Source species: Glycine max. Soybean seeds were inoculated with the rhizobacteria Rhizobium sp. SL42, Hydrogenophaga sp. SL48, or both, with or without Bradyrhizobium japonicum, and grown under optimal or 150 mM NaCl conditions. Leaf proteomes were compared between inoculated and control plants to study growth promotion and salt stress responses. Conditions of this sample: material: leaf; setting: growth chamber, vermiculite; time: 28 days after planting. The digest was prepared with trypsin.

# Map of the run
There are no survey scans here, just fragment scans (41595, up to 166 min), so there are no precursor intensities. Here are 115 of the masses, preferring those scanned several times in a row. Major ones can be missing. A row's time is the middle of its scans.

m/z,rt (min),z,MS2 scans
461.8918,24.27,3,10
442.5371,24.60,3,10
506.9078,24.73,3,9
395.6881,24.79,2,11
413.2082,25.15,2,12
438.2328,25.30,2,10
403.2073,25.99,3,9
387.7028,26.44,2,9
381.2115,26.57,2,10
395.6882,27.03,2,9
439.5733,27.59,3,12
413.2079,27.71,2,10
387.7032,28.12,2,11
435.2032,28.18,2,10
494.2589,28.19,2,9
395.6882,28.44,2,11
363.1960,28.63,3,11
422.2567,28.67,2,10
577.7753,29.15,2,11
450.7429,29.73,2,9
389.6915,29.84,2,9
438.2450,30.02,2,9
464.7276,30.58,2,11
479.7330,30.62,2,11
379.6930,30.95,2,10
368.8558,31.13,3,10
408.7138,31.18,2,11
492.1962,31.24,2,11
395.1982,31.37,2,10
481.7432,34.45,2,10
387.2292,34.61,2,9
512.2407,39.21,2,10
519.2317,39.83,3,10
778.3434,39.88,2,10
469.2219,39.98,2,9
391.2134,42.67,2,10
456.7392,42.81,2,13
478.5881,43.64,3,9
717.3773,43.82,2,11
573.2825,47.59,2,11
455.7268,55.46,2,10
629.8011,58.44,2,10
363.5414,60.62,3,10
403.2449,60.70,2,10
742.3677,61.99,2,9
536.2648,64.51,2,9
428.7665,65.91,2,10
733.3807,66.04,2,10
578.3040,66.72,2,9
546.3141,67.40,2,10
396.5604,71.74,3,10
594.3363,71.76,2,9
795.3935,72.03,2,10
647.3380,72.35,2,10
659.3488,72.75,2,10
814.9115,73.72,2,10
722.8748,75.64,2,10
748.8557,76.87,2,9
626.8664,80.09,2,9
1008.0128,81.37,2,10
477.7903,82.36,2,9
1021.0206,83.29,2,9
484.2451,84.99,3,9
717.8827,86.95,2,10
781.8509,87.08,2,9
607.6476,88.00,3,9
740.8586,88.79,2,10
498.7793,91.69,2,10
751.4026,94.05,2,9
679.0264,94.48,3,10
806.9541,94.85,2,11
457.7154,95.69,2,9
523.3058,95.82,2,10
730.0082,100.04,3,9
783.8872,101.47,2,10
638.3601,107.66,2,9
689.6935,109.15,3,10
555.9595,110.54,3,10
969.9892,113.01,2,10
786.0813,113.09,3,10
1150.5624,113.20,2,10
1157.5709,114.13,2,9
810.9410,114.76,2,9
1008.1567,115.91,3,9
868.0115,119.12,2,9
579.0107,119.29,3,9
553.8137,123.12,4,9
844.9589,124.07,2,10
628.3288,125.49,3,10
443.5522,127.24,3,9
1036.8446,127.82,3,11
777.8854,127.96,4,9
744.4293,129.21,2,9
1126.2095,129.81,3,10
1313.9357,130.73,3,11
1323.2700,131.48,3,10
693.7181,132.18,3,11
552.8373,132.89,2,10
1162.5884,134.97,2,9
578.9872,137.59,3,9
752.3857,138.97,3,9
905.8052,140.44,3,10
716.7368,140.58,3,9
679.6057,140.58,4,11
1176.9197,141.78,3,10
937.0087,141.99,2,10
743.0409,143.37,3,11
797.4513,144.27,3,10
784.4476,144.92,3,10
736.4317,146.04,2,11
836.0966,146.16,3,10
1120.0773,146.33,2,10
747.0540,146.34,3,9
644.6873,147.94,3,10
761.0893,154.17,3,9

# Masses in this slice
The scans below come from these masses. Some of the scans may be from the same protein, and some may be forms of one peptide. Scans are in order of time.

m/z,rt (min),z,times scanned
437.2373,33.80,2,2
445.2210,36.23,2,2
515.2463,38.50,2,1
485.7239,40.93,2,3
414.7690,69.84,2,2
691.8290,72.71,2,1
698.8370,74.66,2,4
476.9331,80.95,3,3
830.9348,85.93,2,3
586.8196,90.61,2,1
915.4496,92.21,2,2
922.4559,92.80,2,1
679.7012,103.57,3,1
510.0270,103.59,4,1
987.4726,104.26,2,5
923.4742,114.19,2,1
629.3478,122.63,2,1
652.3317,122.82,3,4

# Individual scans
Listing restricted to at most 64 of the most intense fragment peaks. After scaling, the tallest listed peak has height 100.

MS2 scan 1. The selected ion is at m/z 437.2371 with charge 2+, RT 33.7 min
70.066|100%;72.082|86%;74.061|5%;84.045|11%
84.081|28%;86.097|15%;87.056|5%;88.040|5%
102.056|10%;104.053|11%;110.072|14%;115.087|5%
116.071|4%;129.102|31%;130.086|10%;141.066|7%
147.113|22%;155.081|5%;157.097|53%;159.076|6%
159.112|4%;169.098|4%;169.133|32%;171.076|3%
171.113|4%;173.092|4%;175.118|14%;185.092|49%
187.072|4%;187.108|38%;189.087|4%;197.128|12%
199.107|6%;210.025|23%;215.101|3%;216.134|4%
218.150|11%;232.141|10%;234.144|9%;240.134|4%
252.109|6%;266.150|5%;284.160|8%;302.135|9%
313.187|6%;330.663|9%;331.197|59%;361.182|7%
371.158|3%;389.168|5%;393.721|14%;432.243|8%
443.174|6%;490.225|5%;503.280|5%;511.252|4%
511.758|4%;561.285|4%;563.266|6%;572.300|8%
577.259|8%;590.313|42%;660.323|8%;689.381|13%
Possible identities:
1) SPVSATPSK [99%]
Source protein: 2-C-methyl-D-erythritol 2,4-cyclodiphosphate synthase (LOC100306378, C6SZ46)
Annotated peaks: 147.113 -> y1 | 234.144 -> y2 | 331.197 -> y3 | 432.243 -> y4 | 503.280 -> y5 | 590.313 -> y6 | 689.381 -> y7 | 393.721 -> y8^2+ | 185.092 -> b2 | 284.160 -> b3 | 129.102 -> y1-H2O | 130.086 -> y1-NH3 | 216.134 -> y2-H2O | 313.187 -> y3-H2O | 572.300 -> y6-H2O | 266.150 -> b3-H2O | 157.097 -> a2 | 141.066 -> int. SA-H2O | 155.081 -> int. AT-H2O | 159.076 -> int. SA | 159.112 -> int. VS-CO | 169.098 -> int. VS-H2O | 169.133 -> int. PV-CO | 171.113 -> int. TP-CO | 173.092 -> int. AT | 187.108 -> int. VS | 197.128 -> int. PV | 199.107 -> int. TP | 70.066 -> P immonium | 72.082 -> V immonium | 74.061 -> T immonium | 84.081 -> K-NH3 immonium

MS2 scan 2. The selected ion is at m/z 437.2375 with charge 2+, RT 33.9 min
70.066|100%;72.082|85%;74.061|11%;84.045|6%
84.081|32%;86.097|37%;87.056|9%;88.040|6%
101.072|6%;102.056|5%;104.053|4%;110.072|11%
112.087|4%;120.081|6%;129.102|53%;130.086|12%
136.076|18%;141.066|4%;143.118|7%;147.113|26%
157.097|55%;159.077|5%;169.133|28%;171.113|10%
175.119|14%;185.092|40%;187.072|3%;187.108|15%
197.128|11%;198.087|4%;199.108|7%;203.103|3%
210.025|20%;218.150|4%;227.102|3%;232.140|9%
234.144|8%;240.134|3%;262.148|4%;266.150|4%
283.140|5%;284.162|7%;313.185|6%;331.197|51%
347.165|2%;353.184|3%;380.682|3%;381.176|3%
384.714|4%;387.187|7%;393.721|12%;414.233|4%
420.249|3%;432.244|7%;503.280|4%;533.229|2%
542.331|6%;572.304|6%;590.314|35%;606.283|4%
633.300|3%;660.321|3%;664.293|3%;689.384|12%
Same precursor as scan 1 and at about the same time. The peaks in common include that scan's y1, y2, y3, y4, y5, y6, y7 and y8^2+.
Possible identities:
1) SPVSATPSK [99%]
Source protein: 2-C-methyl-D-erythritol 2,4-cyclodiphosphate synthase (LOC100306378, C6SZ46)
Annotated peaks: 147.113 -> y1 | 234.144 -> y2 | 331.197 -> y3 | 432.244 -> y4 | 503.280 -> y5 | 590.314 -> y6 | 689.384 -> y7 | 393.721 -> y8^2+ | 185.092 -> b2 | 284.162 -> b3 | 129.102 -> y1-H2O | 130.086 -> y1-NH3 | 313.185 -> y3-H2O | 414.233 -> y4-H2O | 572.304 -> y6-H2O | 384.714 -> y8-H2O^2+ | 266.150 -> b3-H2O | 353.184 -> b4-H2O | 157.097 -> a2 | 141.066 -> int. SA-H2O | 159.077 -> int. SA | 169.133 -> int. PV-CO | 171.113 -> int. TP-CO | 187.108 -> int. VS | 197.128 -> int. PV | 199.108 -> int. TP | 70.066 -> P immonium | 72.082 -> V immonium | 74.061 -> T immonium | 84.081 -> K-NH3 immonium

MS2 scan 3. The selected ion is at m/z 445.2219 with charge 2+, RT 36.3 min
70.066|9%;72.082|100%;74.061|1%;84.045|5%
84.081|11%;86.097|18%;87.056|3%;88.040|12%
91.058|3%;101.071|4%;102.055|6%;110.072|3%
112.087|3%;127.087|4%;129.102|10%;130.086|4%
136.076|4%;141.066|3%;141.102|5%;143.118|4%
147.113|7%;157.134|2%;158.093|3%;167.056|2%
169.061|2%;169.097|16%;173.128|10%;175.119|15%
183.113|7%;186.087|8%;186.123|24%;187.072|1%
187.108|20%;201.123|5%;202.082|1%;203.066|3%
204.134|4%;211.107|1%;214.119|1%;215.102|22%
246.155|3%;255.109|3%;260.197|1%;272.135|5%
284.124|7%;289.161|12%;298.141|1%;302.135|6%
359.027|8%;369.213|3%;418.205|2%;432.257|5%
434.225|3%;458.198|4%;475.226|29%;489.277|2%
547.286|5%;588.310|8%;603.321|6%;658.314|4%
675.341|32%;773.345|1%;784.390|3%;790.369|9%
Possible identities:
1) VDSLGENR [99%]
Source protein: 2-C-methyl-D-erythritol 2,4-cyclodiphosphate synthase (LOC100306378, C6SZ46)
Annotated peaks: 175.119 -> y1 | 289.161 -> y2 | 418.205 -> y3 | 475.226 -> y4 | 588.310 -> y5 | 675.341 -> y6 | 790.369 -> y7 | 215.102 -> b2 | 302.135 -> b3 | 158.093 -> y1-NH3 | 272.135 -> y2-NH3 | 458.198 -> y4-NH3 | 658.314 -> y6-NH3 | 773.345 -> y7-NH3 | 284.124 -> b3-H2O | 187.108 -> a2 | 169.061 -> int. GE-H2O | 173.128 -> int. SL-CO | 183.113 -> int. SL-H2O | 187.072 -> int. GE | 201.123 -> int. SL | 203.066 -> int. DS | 72.082 -> V immonium | 84.045 -> E-H2O immonium | 86.097 -> L/I immonium | 87.056 -> N immonium | 88.040 -> D immonium | 102.055 -> E immonium | 112.087 -> R-NH3 immonium

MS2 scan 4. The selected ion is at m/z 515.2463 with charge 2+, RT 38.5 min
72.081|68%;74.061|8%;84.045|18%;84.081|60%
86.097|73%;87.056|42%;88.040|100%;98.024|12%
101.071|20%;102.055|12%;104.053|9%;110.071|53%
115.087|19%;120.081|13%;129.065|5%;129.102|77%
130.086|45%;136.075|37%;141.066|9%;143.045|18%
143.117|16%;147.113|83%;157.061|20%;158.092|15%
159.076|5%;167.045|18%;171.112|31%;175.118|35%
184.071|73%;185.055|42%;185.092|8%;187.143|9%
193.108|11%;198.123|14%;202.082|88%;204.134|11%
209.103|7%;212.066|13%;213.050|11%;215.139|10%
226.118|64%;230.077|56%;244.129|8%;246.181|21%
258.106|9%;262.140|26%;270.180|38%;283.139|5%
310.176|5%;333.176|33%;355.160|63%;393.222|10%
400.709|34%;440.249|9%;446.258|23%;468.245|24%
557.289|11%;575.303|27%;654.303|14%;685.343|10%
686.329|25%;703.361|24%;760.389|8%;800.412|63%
Possible identities:
1) NDPQEIADK [99%]
Source protein: glutathione transferase (GSTL6, I1LYZ1)
Annotated peaks: 147.113 -> y1 | 262.140 -> y2 | 333.176 -> y3 | 446.258 -> y4 | 575.303 -> y5 | 703.361 -> y6 | 800.412 -> y7 | 400.709 -> y7^2+ | 230.077 -> b2 | 129.102 -> y1-H2O | 130.086 -> y1-NH3 | 244.129 -> y2-H2O | 557.289 -> y5-H2O | 686.329 -> y6-NH3 | 212.066 -> b2-H2O | 213.050 -> b2-NH3 | 87.056 -> a1 | 202.082 -> a2 | 355.160 -> int. PQE | 468.245 -> int. PQEI | 84.045 -> E-H2O immonium | 84.081 -> K-NH3 immonium | 86.097 -> L/I immonium | 88.040 -> D immonium | 101.071 -> Q immonium | 102.055 -> E immonium

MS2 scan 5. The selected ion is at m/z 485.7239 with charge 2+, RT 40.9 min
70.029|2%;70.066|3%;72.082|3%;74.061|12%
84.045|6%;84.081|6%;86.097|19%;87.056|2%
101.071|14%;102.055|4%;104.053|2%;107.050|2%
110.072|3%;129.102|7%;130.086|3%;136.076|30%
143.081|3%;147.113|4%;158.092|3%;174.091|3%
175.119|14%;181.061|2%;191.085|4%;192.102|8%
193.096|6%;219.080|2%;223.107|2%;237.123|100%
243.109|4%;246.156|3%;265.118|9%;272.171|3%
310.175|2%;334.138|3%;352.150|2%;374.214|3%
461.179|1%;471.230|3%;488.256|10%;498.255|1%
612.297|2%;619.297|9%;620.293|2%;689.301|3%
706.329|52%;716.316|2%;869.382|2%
Possible identities:
1) TYSMNQAR [99%]
Source protein: Monocopper oxidase-like protein SKU5 (LOC100788318, I1K0L3)
Annotated peaks: 175.119 -> y1 | 246.156 -> y2 | 374.214 -> y3 | 488.256 -> y4 | 619.297 -> y5 | 706.329 -> y6 | 265.118 -> b2 | 352.150 -> b3 | 158.092 -> y1-NH3 | 471.230 -> y4-NH3 | 689.301 -> y6-NH3 | 334.138 -> b3-H2O | 74.061 -> a1 | 237.123 -> a2 | 191.085 -> int. SM-CO | 219.080 -> int. SM | 243.109 -> int. NQ | 461.179 -> int. SMNQ | 84.045 -> Q-NH3 immonium | 87.056 -> N immonium | 101.071 -> Q immonium | 104.053 -> M immonium | 136.076 -> Y immonium

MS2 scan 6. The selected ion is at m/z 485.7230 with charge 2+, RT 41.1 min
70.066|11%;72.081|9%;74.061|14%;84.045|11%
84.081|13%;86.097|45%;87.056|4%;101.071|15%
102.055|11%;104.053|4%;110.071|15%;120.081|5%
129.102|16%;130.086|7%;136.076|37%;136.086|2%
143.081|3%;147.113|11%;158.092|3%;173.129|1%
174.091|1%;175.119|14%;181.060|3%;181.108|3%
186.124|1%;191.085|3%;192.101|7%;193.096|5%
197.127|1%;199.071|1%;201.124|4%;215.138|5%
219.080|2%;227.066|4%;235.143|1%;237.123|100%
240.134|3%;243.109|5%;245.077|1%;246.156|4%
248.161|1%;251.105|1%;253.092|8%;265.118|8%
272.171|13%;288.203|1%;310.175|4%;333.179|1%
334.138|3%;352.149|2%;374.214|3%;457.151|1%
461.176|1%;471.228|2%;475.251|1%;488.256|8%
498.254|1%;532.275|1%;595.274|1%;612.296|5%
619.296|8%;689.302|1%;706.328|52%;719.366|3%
Same precursor as scan 5 and at about the same time. Recurring here: that scan's b2, b3, y1, y2, y3, y4, y5 and y6.
Possible identities:
1) TYSMNQAR [99%]
Source protein: Monocopper oxidase-like protein SKU5 (LOC100788318, I1K0L3)
Annotated peaks: 175.119 -> y1 | 246.156 -> y2 | 374.214 -> y3 | 488.256 -> y4 | 619.296 -> y5 | 706.328 -> y6 | 265.118 -> b2 | 352.149 -> b3 | 158.092 -> y1-NH3 | 471.228 -> y4-NH3 | 689.302 -> y6-NH3 | 334.138 -> b3-H2O | 74.061 -> a1 | 237.123 -> a2 | 191.085 -> int. SM-CO | 219.080 -> int. SM | 243.109 -> int. NQ | 84.045 -> Q-NH3 immonium | 87.056 -> N immonium | 101.071 -> Q immonium | 104.053 -> M immonium | 136.076 -> Y immonium

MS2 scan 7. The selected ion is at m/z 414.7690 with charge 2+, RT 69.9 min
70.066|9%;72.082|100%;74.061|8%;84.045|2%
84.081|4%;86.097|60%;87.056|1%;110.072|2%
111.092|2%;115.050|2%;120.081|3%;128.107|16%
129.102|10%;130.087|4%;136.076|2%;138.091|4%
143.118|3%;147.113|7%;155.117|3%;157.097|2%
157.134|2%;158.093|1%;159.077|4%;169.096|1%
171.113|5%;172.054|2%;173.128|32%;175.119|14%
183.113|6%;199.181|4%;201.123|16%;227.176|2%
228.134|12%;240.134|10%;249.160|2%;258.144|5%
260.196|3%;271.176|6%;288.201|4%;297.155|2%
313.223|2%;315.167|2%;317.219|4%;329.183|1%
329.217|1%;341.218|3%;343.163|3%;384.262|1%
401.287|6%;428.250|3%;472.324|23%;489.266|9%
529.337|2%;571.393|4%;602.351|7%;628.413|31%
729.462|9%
Possible identities:
1) VTGVAILR [99%]
Source protein: Monocopper oxidase-like protein SKU5 (LOC100788318, I1K0L3)
Annotated peaks: 175.119 -> y1 | 288.201 -> y2 | 401.287 -> y3 | 472.324 -> y4 | 571.393 -> y5 | 628.413 -> y6 | 729.462 -> y7 | 201.123 -> b2 | 258.144 -> b3 | 428.250 -> b5 | 158.093 -> y1-NH3 | 271.176 -> y2-NH3 | 384.262 -> y3-NH3 | 183.113 -> b2-H2O | 240.134 -> b3-H2O | 173.128 -> a2 | 129.102 -> int. GV-CO | 143.118 -> int. VA-CO | 157.097 -> int. GV | 159.077 -> int. TG | 171.113 -> int. VA | 199.181 -> int. IL-CO | 227.176 -> int. IL | 329.183 -> int. TGVA | 72.082 -> V immonium | 74.061 -> T immonium | 86.097 -> L/I immonium
Likely also present: GGLLGDGIK [z=2] - 115.050 -> b2 | 147.113 -> y1 | 228.134 -> b3 | 260.196 -> y2 | 317.219 -> y3 | 341.218 -> b4 | 489.266 -> y5 | 602.351 -> y6

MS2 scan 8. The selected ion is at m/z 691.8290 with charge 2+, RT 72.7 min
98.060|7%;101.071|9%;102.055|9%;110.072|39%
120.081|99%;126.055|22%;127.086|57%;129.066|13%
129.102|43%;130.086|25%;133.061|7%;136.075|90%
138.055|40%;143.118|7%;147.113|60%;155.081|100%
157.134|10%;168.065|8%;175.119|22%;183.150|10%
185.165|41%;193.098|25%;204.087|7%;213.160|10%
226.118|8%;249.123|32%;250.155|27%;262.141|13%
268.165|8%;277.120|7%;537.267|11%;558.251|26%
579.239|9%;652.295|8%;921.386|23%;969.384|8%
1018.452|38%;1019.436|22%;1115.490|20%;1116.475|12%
Possible identities:
1) GPLPPGPDDQFDK [90%]
Source protein: Monocopper oxidase-like protein SKU5 (LOC100788318, I1K0L3)
Annotated peaks: 147.113 -> y1 | 262.141 -> y2 | 537.267 -> y4 | 652.295 -> y5 | 921.386 -> y8 | 1018.452 -> y9 | 1115.490 -> y10 | 558.251 -> y10^2+ | 155.081 -> b2 | 268.165 -> b3 | 129.102 -> y1-H2O | 130.086 -> y1-NH3 | 250.155 -> b3-H2O | 127.086 -> a2 | 579.239 -> int. PPGPDD | 101.071 -> Q immonium | 120.081 -> F immonium

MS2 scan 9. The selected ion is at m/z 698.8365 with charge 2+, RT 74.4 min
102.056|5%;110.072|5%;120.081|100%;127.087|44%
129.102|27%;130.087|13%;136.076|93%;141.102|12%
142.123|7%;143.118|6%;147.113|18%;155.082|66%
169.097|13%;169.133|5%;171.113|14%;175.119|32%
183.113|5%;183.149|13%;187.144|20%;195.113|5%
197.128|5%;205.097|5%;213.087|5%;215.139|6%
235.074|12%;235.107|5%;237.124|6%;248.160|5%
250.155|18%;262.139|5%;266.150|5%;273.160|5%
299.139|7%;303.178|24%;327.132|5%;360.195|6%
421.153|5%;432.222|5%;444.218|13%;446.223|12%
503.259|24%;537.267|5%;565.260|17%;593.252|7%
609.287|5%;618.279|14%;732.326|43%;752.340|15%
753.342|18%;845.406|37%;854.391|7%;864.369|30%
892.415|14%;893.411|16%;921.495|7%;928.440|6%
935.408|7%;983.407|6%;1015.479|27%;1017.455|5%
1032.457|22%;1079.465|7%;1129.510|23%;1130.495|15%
Possible identities:
1) GPLPPAPDDQFDK [90%]
Source protein: a variant or close relative of Monocopper oxidase-like protein SKU5 (LOC100788318, I1K0L3)
Annotated peaks: 147.113 -> y1 | 262.139 -> y2 | 537.267 -> y4 | 864.369 -> y7 | 935.408 -> y8 | 1032.457 -> y9 | 1129.510 -> y10 | 565.260 -> y10^2+ | 155.082 -> b2 | 129.102 -> y1-H2O | 130.087 -> y1-NH3 | 250.155 -> b3-H2O | 127.087 -> a2 | 266.150 -> int. PPA | 593.252 -> int. PPAPDD | 120.081 -> F immonium

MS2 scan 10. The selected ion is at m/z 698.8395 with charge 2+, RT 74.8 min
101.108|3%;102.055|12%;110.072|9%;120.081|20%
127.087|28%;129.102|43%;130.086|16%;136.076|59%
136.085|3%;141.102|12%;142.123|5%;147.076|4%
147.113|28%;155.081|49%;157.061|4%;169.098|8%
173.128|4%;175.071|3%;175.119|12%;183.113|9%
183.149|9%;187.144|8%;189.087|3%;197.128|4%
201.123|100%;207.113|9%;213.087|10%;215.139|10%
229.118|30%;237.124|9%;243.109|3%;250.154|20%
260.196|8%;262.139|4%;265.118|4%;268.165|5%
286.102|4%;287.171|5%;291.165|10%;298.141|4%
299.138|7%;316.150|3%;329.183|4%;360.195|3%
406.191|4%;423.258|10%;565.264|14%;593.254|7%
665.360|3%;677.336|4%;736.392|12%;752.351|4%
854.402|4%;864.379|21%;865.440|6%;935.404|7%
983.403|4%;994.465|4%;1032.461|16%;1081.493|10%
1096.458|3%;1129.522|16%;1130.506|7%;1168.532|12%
Same precursor as scan 9 and at about the same time. The peaks in common include scan 9's b2, y1, y2, y7, y8, y9, y10 and y10^2+.
Possible identities:
1) GPLPPAPDDQFDK [99%]
Source protein: a variant or close relative of Monocopper oxidase-like protein SKU5 (LOC100788318, I1K0L3)
Annotated peaks: 147.113 -> y1 | 262.139 -> y2 | 864.379 -> y7 | 935.404 -> y8 | 1032.461 -> y9 | 1129.522 -> y10 | 565.264 -> y10^2+ | 155.081 -> b2 | 268.165 -> b3 | 129.102 -> y1-H2O | 130.086 -> y1-NH3 | 250.154 -> b3-H2O | 127.087 -> a2 | 593.254 -> int. PPAPDD | 101.108 -> K immonium | 120.081 -> F immonium
Likely also present: DLSSEEANQYLK [z=2] - 229.118 -> b2 | 260.196 -> y2 | 316.150 -> b3 | 423.258 -> y3 | 665.360 -> y5 | 736.392 -> y6 | 865.440 -> y7

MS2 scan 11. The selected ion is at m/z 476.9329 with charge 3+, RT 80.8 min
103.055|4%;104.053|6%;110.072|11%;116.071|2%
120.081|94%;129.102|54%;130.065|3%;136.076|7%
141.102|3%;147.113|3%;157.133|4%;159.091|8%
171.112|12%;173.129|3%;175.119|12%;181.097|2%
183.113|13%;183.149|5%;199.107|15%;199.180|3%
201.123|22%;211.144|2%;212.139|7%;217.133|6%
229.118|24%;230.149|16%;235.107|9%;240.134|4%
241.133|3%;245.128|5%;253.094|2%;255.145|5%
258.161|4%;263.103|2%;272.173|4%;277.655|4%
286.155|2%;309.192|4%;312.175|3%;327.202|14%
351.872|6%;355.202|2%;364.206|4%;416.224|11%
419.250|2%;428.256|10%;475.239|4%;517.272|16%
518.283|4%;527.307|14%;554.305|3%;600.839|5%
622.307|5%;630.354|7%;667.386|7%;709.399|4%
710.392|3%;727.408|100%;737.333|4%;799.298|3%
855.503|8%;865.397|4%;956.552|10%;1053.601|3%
Possible identities:
1) LDFPTKPLTGSPR [99%]
Source protein: Monocopper oxidase-like protein SKU5 (LOC100788318, I1K0L3)
Annotated peaks: 175.119 -> y1 | 272.173 -> y2 | 416.224 -> y4 | 517.272 -> y5 | 630.354 -> y6 | 727.408 -> y7 | 364.206 -> y7^2+ | 855.503 -> y8 | 428.256 -> y8^2+ | 956.552 -> y9 | 1053.601 -> y10 | 527.307 -> y10^2+ | 351.872 -> y10^3+ | 600.839 -> y11^2+ | 229.118 -> b2 | 255.145 -> y2-NH3 | 709.399 -> y7-H2O | 355.202 -> y7-H2O^2+ | 419.250 -> y8-H2O^2+ | 201.123 -> a2 | 171.112 -> int. PT-CO | 181.097 -> int. PT-H2O | 183.149 -> int. PL-CO | 199.107 -> int. PT | 211.144 -> int. PL | 212.139 -> int. TK-H2O | 217.133 -> int. FP-CO | 230.149 -> int. TK | 235.107 -> int. DF-CO | 245.128 -> int. FP | 263.103 -> int. DF | 309.192 -> int. PTK-H2O | 327.202 -> int. PTK | 120.081 -> F immonium
Likely also present: IWDHSTGDMGADFYHR [z=4] - 312.175 -> y2 | 475.239 -> y3 | 622.307 -> y4 | 737.333 -> y5 | 865.397 -> y7

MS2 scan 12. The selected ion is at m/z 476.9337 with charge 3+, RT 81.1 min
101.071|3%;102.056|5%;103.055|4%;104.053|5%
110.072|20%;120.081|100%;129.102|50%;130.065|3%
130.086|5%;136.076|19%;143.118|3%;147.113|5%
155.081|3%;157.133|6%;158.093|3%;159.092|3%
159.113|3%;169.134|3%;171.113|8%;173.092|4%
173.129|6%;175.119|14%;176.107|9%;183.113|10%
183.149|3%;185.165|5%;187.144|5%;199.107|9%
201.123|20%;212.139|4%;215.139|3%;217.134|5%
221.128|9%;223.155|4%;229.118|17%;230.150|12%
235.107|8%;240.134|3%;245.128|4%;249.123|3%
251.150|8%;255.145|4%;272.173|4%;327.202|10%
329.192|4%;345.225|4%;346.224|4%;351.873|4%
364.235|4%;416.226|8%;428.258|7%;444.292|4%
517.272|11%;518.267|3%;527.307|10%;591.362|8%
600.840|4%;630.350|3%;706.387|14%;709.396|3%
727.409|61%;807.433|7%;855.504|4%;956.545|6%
Same precursor as scan 11 and at about the same time. Shared peaks include scan 11's y6, y7, y8, y8^2+, y9, y10^2+, y10^3+ and y11^2+.
Possible identities:
1) LDFPTKPLTGSPR [99%]
Source protein: Monocopper oxidase-like protein SKU5 (LOC100788318, I1K0L3)
Annotated peaks: 175.119 -> y1 | 272.173 -> y2 | 416.226 -> y4 | 517.272 -> y5 | 630.350 -> y6 | 727.409 -> y7 | 855.504 -> y8 | 428.258 -> y8^2+ | 956.545 -> y9 | 527.307 -> y10^2+ | 351.873 -> y10^3+ | 600.840 -> y11^2+ | 229.118 -> b2 | 158.093 -> y1-NH3 | 255.145 -> y2-NH3 | 709.396 -> y7-H2O | 201.123 -> a2 | 171.113 -> int. PT-CO | 187.144 -> int. LT-CO | 199.107 -> int. PT | 212.139 -> int. TK-H2O | 215.139 -> int. LT | 217.134 -> int. FP-CO | 230.150 -> int. TK | 245.128 -> int. FP | 327.202 -> int. PTK | 120.081 -> F immonium

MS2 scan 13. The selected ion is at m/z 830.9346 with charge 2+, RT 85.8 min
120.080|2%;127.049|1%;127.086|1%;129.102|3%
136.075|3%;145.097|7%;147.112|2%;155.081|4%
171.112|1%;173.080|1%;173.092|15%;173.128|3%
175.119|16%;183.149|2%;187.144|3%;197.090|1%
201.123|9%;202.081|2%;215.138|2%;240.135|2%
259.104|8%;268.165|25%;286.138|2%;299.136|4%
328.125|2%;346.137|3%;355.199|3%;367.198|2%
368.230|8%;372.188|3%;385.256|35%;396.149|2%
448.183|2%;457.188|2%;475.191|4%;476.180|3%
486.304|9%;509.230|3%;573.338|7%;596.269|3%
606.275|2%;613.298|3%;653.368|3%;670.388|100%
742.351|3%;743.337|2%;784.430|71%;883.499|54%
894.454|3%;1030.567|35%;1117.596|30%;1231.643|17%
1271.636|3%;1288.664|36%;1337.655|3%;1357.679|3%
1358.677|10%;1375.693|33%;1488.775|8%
Possible identities:
1) ATLSGNSFVNPSTPIR [99%]
Source protein: Monocopper oxidase-like protein SKU5 (LOC100788318, I1K0L3)
Annotated peaks: 175.119 -> y1 | 385.256 -> y3 | 486.304 -> y4 | 573.338 -> y5 | 670.388 -> y6 | 784.430 -> y7 | 883.499 -> y8 | 1030.567 -> y9 | 1117.596 -> y10 | 1231.643 -> y11 | 1288.664 -> y12 | 1375.693 -> y13 | 1488.775 -> y14 | 173.092 -> b2 | 368.230 -> y3-NH3 | 653.368 -> y6-NH3 | 1271.636 -> y12-NH3 | 1357.679 -> y13-H2O | 1358.677 -> y13-NH3 | 155.081 -> b2-H2O | 268.165 -> b3-H2O | 355.199 -> b4-H2O | 613.298 -> b7-H2O | 145.097 -> a2 | 173.128 -> int. LS-CO | 187.144 -> int. TL-CO | 201.123 -> int. LS | 202.081 -> int. NS | 215.138 -> int. TL | 259.104 -> int. SGN | 286.138 -> int. PST | 299.136 -> int. NPS | 346.137 -> int. SGNS | 372.188 -> int. LSGN | 120.080 -> F immonium

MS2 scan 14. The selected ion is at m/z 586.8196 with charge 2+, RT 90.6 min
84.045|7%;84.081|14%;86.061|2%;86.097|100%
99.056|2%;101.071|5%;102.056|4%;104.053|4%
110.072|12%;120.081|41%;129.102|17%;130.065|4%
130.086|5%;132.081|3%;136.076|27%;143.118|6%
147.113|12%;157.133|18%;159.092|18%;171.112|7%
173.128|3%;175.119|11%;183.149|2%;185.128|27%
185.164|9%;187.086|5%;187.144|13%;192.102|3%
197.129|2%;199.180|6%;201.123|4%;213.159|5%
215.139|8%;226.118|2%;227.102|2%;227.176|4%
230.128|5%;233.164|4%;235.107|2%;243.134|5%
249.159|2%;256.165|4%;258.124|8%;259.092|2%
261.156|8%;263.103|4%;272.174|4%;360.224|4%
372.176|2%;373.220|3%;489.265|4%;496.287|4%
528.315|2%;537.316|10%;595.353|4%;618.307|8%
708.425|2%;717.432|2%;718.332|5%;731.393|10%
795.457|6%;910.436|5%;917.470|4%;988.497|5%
Possible identities:
1) LAAWIEEVNK [99%]
Source protein: glutathione transferase (GSTL6, I1LYZ1)
Annotated peaks: 147.113 -> y1 | 261.156 -> y2 | 360.224 -> y3 | 489.265 -> y4 | 618.307 -> y5 | 731.393 -> y6 | 917.470 -> y7 | 185.128 -> b2 | 256.165 -> b3 | 129.102 -> y1-H2O | 130.086 -> y1-NH3 | 537.316 -> b5-H2O | 157.133 -> a2 | 215.139 -> int. IE-CO | 230.128 -> int. AW-CO | 243.134 -> int. IE | 258.124 -> int. AW | 259.092 -> int. EE | 372.176 -> int. IEE | 84.045 -> E-H2O immonium | 84.081 -> K-NH3 immonium | 86.097 -> L/I immonium | 102.056 -> E immonium | 159.092 -> W immonium

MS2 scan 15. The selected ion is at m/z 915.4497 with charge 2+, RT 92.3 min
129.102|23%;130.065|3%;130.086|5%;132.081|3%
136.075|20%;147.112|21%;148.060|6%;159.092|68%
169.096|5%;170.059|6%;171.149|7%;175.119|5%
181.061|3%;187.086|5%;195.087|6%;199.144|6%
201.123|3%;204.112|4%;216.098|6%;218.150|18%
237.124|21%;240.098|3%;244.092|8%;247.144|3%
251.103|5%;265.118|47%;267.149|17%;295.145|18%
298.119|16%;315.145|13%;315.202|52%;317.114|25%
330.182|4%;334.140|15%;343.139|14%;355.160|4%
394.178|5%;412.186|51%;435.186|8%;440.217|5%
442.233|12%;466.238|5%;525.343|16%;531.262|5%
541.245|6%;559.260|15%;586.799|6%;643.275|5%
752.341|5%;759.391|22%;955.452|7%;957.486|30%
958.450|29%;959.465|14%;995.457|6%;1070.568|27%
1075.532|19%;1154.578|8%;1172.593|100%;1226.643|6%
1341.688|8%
Possible identities:
1) SSWQDGVLGTNC(cam)PIPAK [99%]
Source protein: a variant or close relative of Monocopper oxidase-like protein SKU5 (LOC100788318, I1K0L3)
Annotated peaks: 147.112 -> y1 | 218.150 -> y2 | 315.202 -> y3 | 525.343 -> y5 | 957.486 -> y9 | 1070.568 -> y10 | 1226.643 -> y12 | 1341.688 -> y13 | 129.102 -> y1-H2O | 130.086 -> y1-NH3 | 201.123 -> y2-NH3 | 343.139 -> b3-H2O | 159.092 -> W immonium

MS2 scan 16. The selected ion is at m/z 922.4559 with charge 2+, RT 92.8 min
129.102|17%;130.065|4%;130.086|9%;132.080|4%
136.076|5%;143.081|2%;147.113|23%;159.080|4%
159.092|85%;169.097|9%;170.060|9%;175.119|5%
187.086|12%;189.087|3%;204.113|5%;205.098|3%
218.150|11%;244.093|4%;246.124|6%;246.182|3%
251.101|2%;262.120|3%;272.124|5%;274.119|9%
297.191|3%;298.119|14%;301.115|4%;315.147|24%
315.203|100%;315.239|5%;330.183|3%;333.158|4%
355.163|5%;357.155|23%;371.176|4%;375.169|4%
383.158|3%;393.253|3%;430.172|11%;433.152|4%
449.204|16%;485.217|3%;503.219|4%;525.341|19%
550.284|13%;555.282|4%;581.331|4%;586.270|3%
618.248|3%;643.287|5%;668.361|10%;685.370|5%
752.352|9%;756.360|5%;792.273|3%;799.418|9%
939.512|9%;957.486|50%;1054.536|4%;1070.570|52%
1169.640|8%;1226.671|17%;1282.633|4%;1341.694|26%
Possible identities:
1) TSWQDGVLGTNC(cam)PIPAK [99%]
Source protein: Monocopper oxidase-like protein SKU5 (LOC100788318, I1K0L3)
Annotated peaks: 147.113 -> y1 | 218.150 -> y2 | 315.203 -> y3 | 525.341 -> y5 | 685.370 -> y6 | 799.418 -> y7 | 957.486 -> y9 | 1070.570 -> y10 | 1169.640 -> y11 | 1226.671 -> y12 | 1341.694 -> y13 | 189.087 -> b2 | 375.169 -> b3 | 503.219 -> b4 | 618.248 -> b5 | 129.102 -> y1-H2O | 130.086 -> y1-NH3 | 297.191 -> y3-H2O | 357.155 -> b3-H2O | 485.217 -> b4-H2O | 169.097 -> int. PA | 244.093 -> int. QD | 246.124 -> int. SW-CO | 272.124 -> int. DGV | 274.119 -> int. SW | 301.115 -> int. QDG | 315.147 -> int. WQ | 371.176 -> int. C(cam)PI | 430.172 -> int. WQD | 433.152 -> int. GTNC(cam) | 159.092 -> W immonium

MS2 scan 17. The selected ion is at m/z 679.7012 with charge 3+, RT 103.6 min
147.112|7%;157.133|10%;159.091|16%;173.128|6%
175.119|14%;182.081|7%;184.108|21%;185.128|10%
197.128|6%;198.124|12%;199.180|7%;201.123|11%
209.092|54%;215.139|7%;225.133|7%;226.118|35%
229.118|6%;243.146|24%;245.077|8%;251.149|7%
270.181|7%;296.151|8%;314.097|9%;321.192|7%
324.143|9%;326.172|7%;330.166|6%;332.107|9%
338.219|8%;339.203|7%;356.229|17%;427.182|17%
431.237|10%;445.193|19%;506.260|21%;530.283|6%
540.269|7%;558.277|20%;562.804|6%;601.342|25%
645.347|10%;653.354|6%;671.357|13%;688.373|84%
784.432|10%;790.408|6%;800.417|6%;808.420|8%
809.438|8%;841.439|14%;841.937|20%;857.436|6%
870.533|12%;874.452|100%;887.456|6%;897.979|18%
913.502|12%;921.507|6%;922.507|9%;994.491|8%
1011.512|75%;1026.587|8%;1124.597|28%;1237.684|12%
Possible identities:
1) NKLDESLLIHWSGIQQR [99%]
Source protein: Monocopper oxidase-like protein SKU5 (LOC100788318, I1K0L3)
Annotated peaks: 175.119 -> y1 | 431.237 -> y3 | 601.342 -> y5 | 688.373 -> y6 | 874.452 -> y7 | 1011.512 -> y8 | 506.260 -> y8^2+ | 1124.597 -> y9 | 562.804 -> y9^2+ | 1237.684 -> y10 | 841.439 -> y14^2+ | 897.979 -> y15^2+ | 243.146 -> b2 | 356.229 -> b3 | 800.417 -> b7 | 913.502 -> b8 | 1026.587 -> b9 | 857.436 -> y7-NH3 | 994.491 -> y8-NH3 | 225.133 -> b2-H2O | 226.118 -> b2-NH3 | 338.219 -> b3-H2O | 339.203 -> b3-NH3 | 173.128 -> int. SL-CO | 201.123 -> int. SL | 229.118 -> int. LD | 245.077 -> int. DE | 251.149 -> int. IH | 296.151 -> int. HW-CO | 314.097 -> int. DES-H2O | 324.143 -> int. HW | 330.166 -> int. ESL | 332.107 -> int. DES | 445.193 -> int. LDES | 159.091 -> W immonium | 841.937 -> y14^2+ iso1

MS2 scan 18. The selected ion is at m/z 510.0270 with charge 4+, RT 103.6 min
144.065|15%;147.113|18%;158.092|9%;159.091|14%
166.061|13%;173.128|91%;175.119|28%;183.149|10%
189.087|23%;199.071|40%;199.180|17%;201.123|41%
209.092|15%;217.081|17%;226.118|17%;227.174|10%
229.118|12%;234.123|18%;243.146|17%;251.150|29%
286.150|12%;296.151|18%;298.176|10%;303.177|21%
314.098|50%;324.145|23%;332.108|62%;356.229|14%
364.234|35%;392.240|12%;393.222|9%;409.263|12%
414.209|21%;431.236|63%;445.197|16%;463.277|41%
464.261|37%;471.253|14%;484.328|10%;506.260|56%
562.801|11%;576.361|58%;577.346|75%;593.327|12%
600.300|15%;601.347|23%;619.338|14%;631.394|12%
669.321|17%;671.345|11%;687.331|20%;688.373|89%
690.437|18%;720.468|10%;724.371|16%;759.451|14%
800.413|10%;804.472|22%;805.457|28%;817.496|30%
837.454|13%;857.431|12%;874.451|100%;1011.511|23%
The same neutral mass as scan 17, at another charge and at about the same time. The peaks in common include scan 17's y1, y3, y5, y6, y7, y8, y8^2+ and y9^2+.
Possible identities:
1) NKLDESLLIHWSGIQQR [99%]
Source protein: Monocopper oxidase-like protein SKU5 (LOC100788318, I1K0L3)
Annotated peaks: 175.119 -> y1 | 303.177 -> y2 | 431.236 -> y3 | 601.347 -> y5 | 688.373 -> y6 | 874.451 -> y7 | 1011.511 -> y8 | 506.260 -> y8^2+ | 562.801 -> y9^2+ | 619.338 -> y10^2+ | 243.146 -> b2 | 356.229 -> b3 | 471.253 -> b4 | 600.300 -> b5 | 687.331 -> b6 | 800.413 -> b7 | 158.092 -> y1-NH3 | 286.150 -> y2-NH3 | 414.209 -> y3-NH3 | 671.345 -> y6-NH3 | 857.431 -> y7-NH3 | 226.118 -> b2-NH3 | 669.321 -> b6-H2O | 314.098 -> int. DES-H2O | 332.108 -> int. DES | 364.234 -> int. LIH | 159.091 -> W immonium

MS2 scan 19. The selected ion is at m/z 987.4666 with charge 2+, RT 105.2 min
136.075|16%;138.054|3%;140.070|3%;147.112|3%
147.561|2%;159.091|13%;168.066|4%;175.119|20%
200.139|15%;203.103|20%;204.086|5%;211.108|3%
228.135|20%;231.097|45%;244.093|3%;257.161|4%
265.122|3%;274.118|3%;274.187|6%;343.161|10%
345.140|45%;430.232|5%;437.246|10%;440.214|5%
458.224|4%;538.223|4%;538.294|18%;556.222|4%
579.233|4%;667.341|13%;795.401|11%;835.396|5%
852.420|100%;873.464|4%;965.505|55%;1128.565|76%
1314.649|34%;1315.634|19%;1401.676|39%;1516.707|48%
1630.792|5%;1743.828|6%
Possible identities:
1) TENLDSWYLGQETYVR [99%]
Source protein: Monocopper oxidase-like protein SKU5 (LOC100788318, I1K0L3)
Annotated peaks: 175.119 -> y1 | 274.187 -> y2 | 437.246 -> y3 | 538.294 -> y4 | 667.341 -> y5 | 795.401 -> y6 | 852.420 -> y7 | 965.505 -> y8 | 1128.565 -> y9 | 1314.649 -> y10 | 1401.676 -> y11 | 1516.707 -> y12 | 1743.828 -> y14 | 231.097 -> b2 | 345.140 -> b3 | 458.224 -> b4 | 257.161 -> y2-NH3 | 835.396 -> y7-NH3 | 440.214 -> b4-H2O | 556.222 -> b5-NH3 | 203.103 -> a2 | 430.232 -> a4 | 200.139 -> int. NL-CO | 228.135 -> int. NL | 244.093 -> int. EN | 274.118 -> int. SW | 343.161 -> int. NLD | 136.075 -> Y immonium | 159.091 -> W immonium

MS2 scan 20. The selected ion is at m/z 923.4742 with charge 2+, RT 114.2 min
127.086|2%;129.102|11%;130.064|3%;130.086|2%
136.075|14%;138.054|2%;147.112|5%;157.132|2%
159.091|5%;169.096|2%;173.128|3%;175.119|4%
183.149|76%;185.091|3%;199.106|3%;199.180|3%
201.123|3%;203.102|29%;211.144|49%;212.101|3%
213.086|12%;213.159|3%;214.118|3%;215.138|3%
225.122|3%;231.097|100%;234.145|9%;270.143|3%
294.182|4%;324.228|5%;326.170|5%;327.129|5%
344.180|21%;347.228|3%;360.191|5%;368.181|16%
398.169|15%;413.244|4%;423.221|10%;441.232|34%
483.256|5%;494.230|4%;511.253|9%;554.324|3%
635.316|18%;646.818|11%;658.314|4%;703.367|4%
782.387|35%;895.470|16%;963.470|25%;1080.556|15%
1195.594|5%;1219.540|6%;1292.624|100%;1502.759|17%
Possible identities:
1) TELPIPDNALFC(cam)GALSK [99%]
Source protein: Monocopper oxidase-like protein SKU5 (LOC100788318, I1K0L3)
Annotated peaks: 147.112 -> y1 | 234.145 -> y2 | 347.228 -> y3 | 635.316 -> y6 | 782.387 -> y7 | 895.470 -> y8 | 1080.556 -> y10 | 1195.594 -> y11 | 1292.624 -> y12 | 646.818 -> y12^2+ | 703.367 -> y13^2+ | 1502.759 -> y14 | 231.097 -> b2 | 344.180 -> b3 | 441.232 -> b4 | 554.324 -> b5 | 129.102 -> y1-H2O | 130.086 -> y1-NH3 | 213.086 -> b2-H2O | 326.170 -> b3-H2O | 423.221 -> b4-H2O | 203.102 -> a2 | 173.128 -> int. LS-CO | 183.149 -> int. LP-CO | 201.123 -> int. LS | 211.144 -> int. LP | 324.228 -> int. LPI | 327.129 -> int. PDN | 398.169 -> int. PDNA | 511.253 -> int. PDNAL | 658.314 -> int. PDNALF

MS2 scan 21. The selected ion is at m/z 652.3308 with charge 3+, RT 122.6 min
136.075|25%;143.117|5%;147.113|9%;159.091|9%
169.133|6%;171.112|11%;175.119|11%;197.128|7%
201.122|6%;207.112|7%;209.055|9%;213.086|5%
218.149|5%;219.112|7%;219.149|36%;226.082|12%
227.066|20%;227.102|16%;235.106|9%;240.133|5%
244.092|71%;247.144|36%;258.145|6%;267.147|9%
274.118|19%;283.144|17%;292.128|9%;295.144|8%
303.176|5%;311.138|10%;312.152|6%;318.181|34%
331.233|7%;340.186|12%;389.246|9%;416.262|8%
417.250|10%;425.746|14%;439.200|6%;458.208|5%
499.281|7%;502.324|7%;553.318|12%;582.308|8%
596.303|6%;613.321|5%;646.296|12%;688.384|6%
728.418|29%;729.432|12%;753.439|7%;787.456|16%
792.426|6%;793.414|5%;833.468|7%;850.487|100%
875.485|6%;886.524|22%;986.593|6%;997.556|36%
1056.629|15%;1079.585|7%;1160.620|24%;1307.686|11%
Possible identities:
1) DQIGSFFYFPSLHLQR [99%]
Source protein: Monocopper oxidase-like protein SKU5 (LOC100788318, I1K0L3)
Annotated peaks: 175.119 -> y1 | 303.176 -> y2 | 416.262 -> y3 | 553.318 -> y4 | 753.439 -> y6 | 850.487 -> y7 | 425.746 -> y7^2+ | 997.556 -> y8 | 499.281 -> y8^2+ | 1160.620 -> y9 | 1307.686 -> y10 | 244.092 -> b2 | 833.468 -> y7-NH3 | 226.082 -> b2-H2O | 227.066 -> b2-NH3 | 143.117 -> int. IG-CO | 171.112 -> int. IG | 201.122 -> int. SL | 207.112 -> int. SF-CO | 235.106 -> int. SF | 240.133 -> int. IGS-H2O | 258.145 -> int. IGS | 267.147 -> int. FF-CO | 274.118 -> int. GSF-H2O | 283.144 -> int. FY-CO | 292.128 -> int. GSF | 295.144 -> int. FF | 311.138 -> int. FY | 439.200 -> int. GSFF | 458.208 -> int. FFY | 136.075 -> Y immonium
Likely also present: VFAVVVEDLLAK [z=2] - 147.113 -> y1 | 218.149 -> y2 | 247.144 -> b2 | 318.181 -> b3 | 331.233 -> y3 | 417.250 -> b4 | 688.384 -> y6 | 787.456 -> y7 | 886.524 -> y8 | 1056.629 -> y10

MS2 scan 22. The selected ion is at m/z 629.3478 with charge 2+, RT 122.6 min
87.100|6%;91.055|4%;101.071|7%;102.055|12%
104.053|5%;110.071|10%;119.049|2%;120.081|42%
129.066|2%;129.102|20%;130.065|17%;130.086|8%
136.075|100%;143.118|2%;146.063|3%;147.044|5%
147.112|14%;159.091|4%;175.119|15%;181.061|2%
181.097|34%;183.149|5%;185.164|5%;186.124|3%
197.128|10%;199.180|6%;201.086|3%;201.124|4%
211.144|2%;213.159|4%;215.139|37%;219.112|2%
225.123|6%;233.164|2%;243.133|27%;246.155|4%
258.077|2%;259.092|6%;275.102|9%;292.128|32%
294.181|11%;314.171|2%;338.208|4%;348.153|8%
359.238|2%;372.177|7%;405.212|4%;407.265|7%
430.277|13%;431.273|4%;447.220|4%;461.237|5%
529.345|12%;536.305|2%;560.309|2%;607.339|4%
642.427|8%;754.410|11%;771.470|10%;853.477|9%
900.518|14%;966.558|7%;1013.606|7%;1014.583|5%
Possible identities:
1) YQIVFAELFK [99%]
Source protein: glutathione transferase (GSTL6, I1LYZ1)
Annotated peaks: 147.112 -> y1 | 294.181 -> y2 | 407.265 -> y3 | 536.305 -> y4 | 607.339 -> y5 | 754.410 -> y6 | 853.477 -> y7 | 966.558 -> y8 | 292.128 -> b2 | 405.212 -> b3 | 129.102 -> y1-H2O | 130.086 -> y1-NH3 | 275.102 -> b2-NH3 | 185.164 -> int. IV-CO | 201.086 -> int. AE | 213.159 -> int. IV | 219.112 -> int. FA | 314.171 -> int. AEL | 348.153 -> int. FAE | 447.220 -> int. VFAE | 461.237 -> int. FAEL | 101.071 -> Q immonium | 102.055 -> E immonium | 120.081 -> F immonium | 136.075 -> Y immonium
Likely also present: ELLEELVAIAR [z=2] - 175.119 -> y1 | 243.133 -> b2 | 246.155 -> y2 | 359.238 -> y3 | 430.277 -> y4 | 529.345 -> y5 | 642.427 -> y6 | 771.470 -> y7

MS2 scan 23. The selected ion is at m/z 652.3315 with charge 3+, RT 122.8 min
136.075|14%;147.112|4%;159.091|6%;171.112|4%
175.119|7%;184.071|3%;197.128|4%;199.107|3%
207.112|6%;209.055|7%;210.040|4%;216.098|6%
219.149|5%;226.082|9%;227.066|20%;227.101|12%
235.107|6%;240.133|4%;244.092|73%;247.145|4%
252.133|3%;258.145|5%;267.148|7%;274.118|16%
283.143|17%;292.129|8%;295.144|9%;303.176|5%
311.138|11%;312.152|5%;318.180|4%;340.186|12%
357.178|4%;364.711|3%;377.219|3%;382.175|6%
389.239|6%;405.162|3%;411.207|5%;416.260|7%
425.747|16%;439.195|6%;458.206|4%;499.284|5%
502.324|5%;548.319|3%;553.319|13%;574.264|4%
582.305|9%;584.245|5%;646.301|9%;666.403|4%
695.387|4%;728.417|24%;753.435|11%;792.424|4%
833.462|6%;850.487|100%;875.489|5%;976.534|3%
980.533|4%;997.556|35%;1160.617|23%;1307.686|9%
The same precursor as scan 21 and at about the same time. Recurring here: scan 21's y4, y6, y7, y7^2+, y8, y8^2+, y9 and y10.
Possible identities:
1) DQIGSFFYFPSLHLQR [99%]
Source protein: Monocopper oxidase-like protein SKU5 (LOC100788318, I1K0L3)
Annotated peaks: 175.119 -> y1 | 303.176 -> y2 | 416.260 -> y3 | 553.319 -> y4 | 666.403 -> y5 | 753.435 -> y6 | 377.219 -> y6^2+ | 850.487 -> y7 | 425.747 -> y7^2+ | 997.556 -> y8 | 499.284 -> y8^2+ | 1160.617 -> y9 | 1307.686 -> y10 | 244.092 -> b2 | 357.178 -> b3 | 833.462 -> y7-NH3 | 980.533 -> y8-NH3 | 226.082 -> b2-H2O | 227.066 -> b2-NH3 | 216.098 -> a2 | 171.112 -> int. IG | 207.112 -> int. SF-CO | 235.107 -> int. SF | 240.133 -> int. IGS-H2O | 258.145 -> int. IGS | 267.148 -> int. FF-CO | 274.118 -> int. GSF-H2O | 283.143 -> int. FY-CO | 292.129 -> int. GSF | 295.144 -> int. FF | 311.138 -> int. FY | 382.175 -> int. SFF | 439.195 -> int. GSFF | 458.206 -> int. FFY | 548.319 -> int. PSLHL | 136.075 -> Y immonium

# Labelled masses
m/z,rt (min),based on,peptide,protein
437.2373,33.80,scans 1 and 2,SPVSATPSK,"2-C-methyl-D-erythritol 2,4-cyclodiphosphate synthase (C6SZ46)"
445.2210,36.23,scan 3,VDSLGENR,"2-C-methyl-D-erythritol 2,4-cyclodiphosphate synthase (C6SZ46)"
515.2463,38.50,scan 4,NDPQEIADK,GSTL6
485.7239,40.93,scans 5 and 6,TYSMNQAR,Monocopper oxidase-like protein SKU5 (I1K0L3)
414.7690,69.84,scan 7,VTGVAILR,Monocopper oxidase-like protein SKU5 (I1K0L3)
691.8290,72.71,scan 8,GPLPPGPDDQFDK,Monocopper oxidase-like protein SKU5 (I1K0L3)
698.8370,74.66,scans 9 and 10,GPLPPAPDDQFDK,a variant or close relative of Monocopper oxidase-like protein SKU5 (I1K0L3)
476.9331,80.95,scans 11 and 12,LDFPTKPLTGSPR,Monocopper oxidase-like protein SKU5 (I1K0L3)
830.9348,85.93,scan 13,ATLSGNSFVNPSTPIR,Monocopper oxidase-like protein SKU5 (I1K0L3)
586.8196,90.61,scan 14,LAAWIEEVNK,GSTL6
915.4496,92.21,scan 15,SSWQDGVLGTNC(cam)PIPAK,a variant or close relative of Monocopper oxidase-like protein SKU5 (I1K0L3)
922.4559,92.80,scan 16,TSWQDGVLGTNC(cam)PIPAK,Monocopper oxidase-like protein SKU5 (I1K0L3)
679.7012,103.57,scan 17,NKLDESLLIHWSGIQQR,Monocopper oxidase-like protein SKU5 (I1K0L3)
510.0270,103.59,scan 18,NKLDESLLIHWSGIQQR,Monocopper oxidase-like protein SKU5 (I1K0L3)
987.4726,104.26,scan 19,TENLDSWYLGQETYVR,Monocopper oxidase-like protein SKU5 (I1K0L3)
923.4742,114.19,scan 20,TELPIPDNALFC(cam)GALSK,Monocopper oxidase-like protein SKU5 (I1K0L3)
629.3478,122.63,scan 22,YQIVFAELFK,GSTL6
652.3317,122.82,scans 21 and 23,DQIGSFFYFPSLHLQR,Monocopper oxidase-like protein SKU5 (I1K0L3)

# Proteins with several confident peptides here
- Scans 1, 2 and 3: 2 peptides of 2-C-methyl-D-erythritol 2,4-cyclodiphosphate synthase (LOC100306378, C6SZ46). These scans cover residues 59-67 and 207-214 of its 227 residues.
- Scans 4, 14 and 22: 3 peptides of glutathione transferase (GSTL6, I1LYZ1). These scans cover residues 185-194, 204-213 and 222-230 of its 239 residues.
- Scans 5, 6, 7, 8, 9, 10, 11, 12, 13, 15, 16, 17, 18, 19, 20, 21 and 23: 12 peptides of Monocopper oxidase-like protein SKU5 (LOC100788318, I1K0L3) or of its close relatives.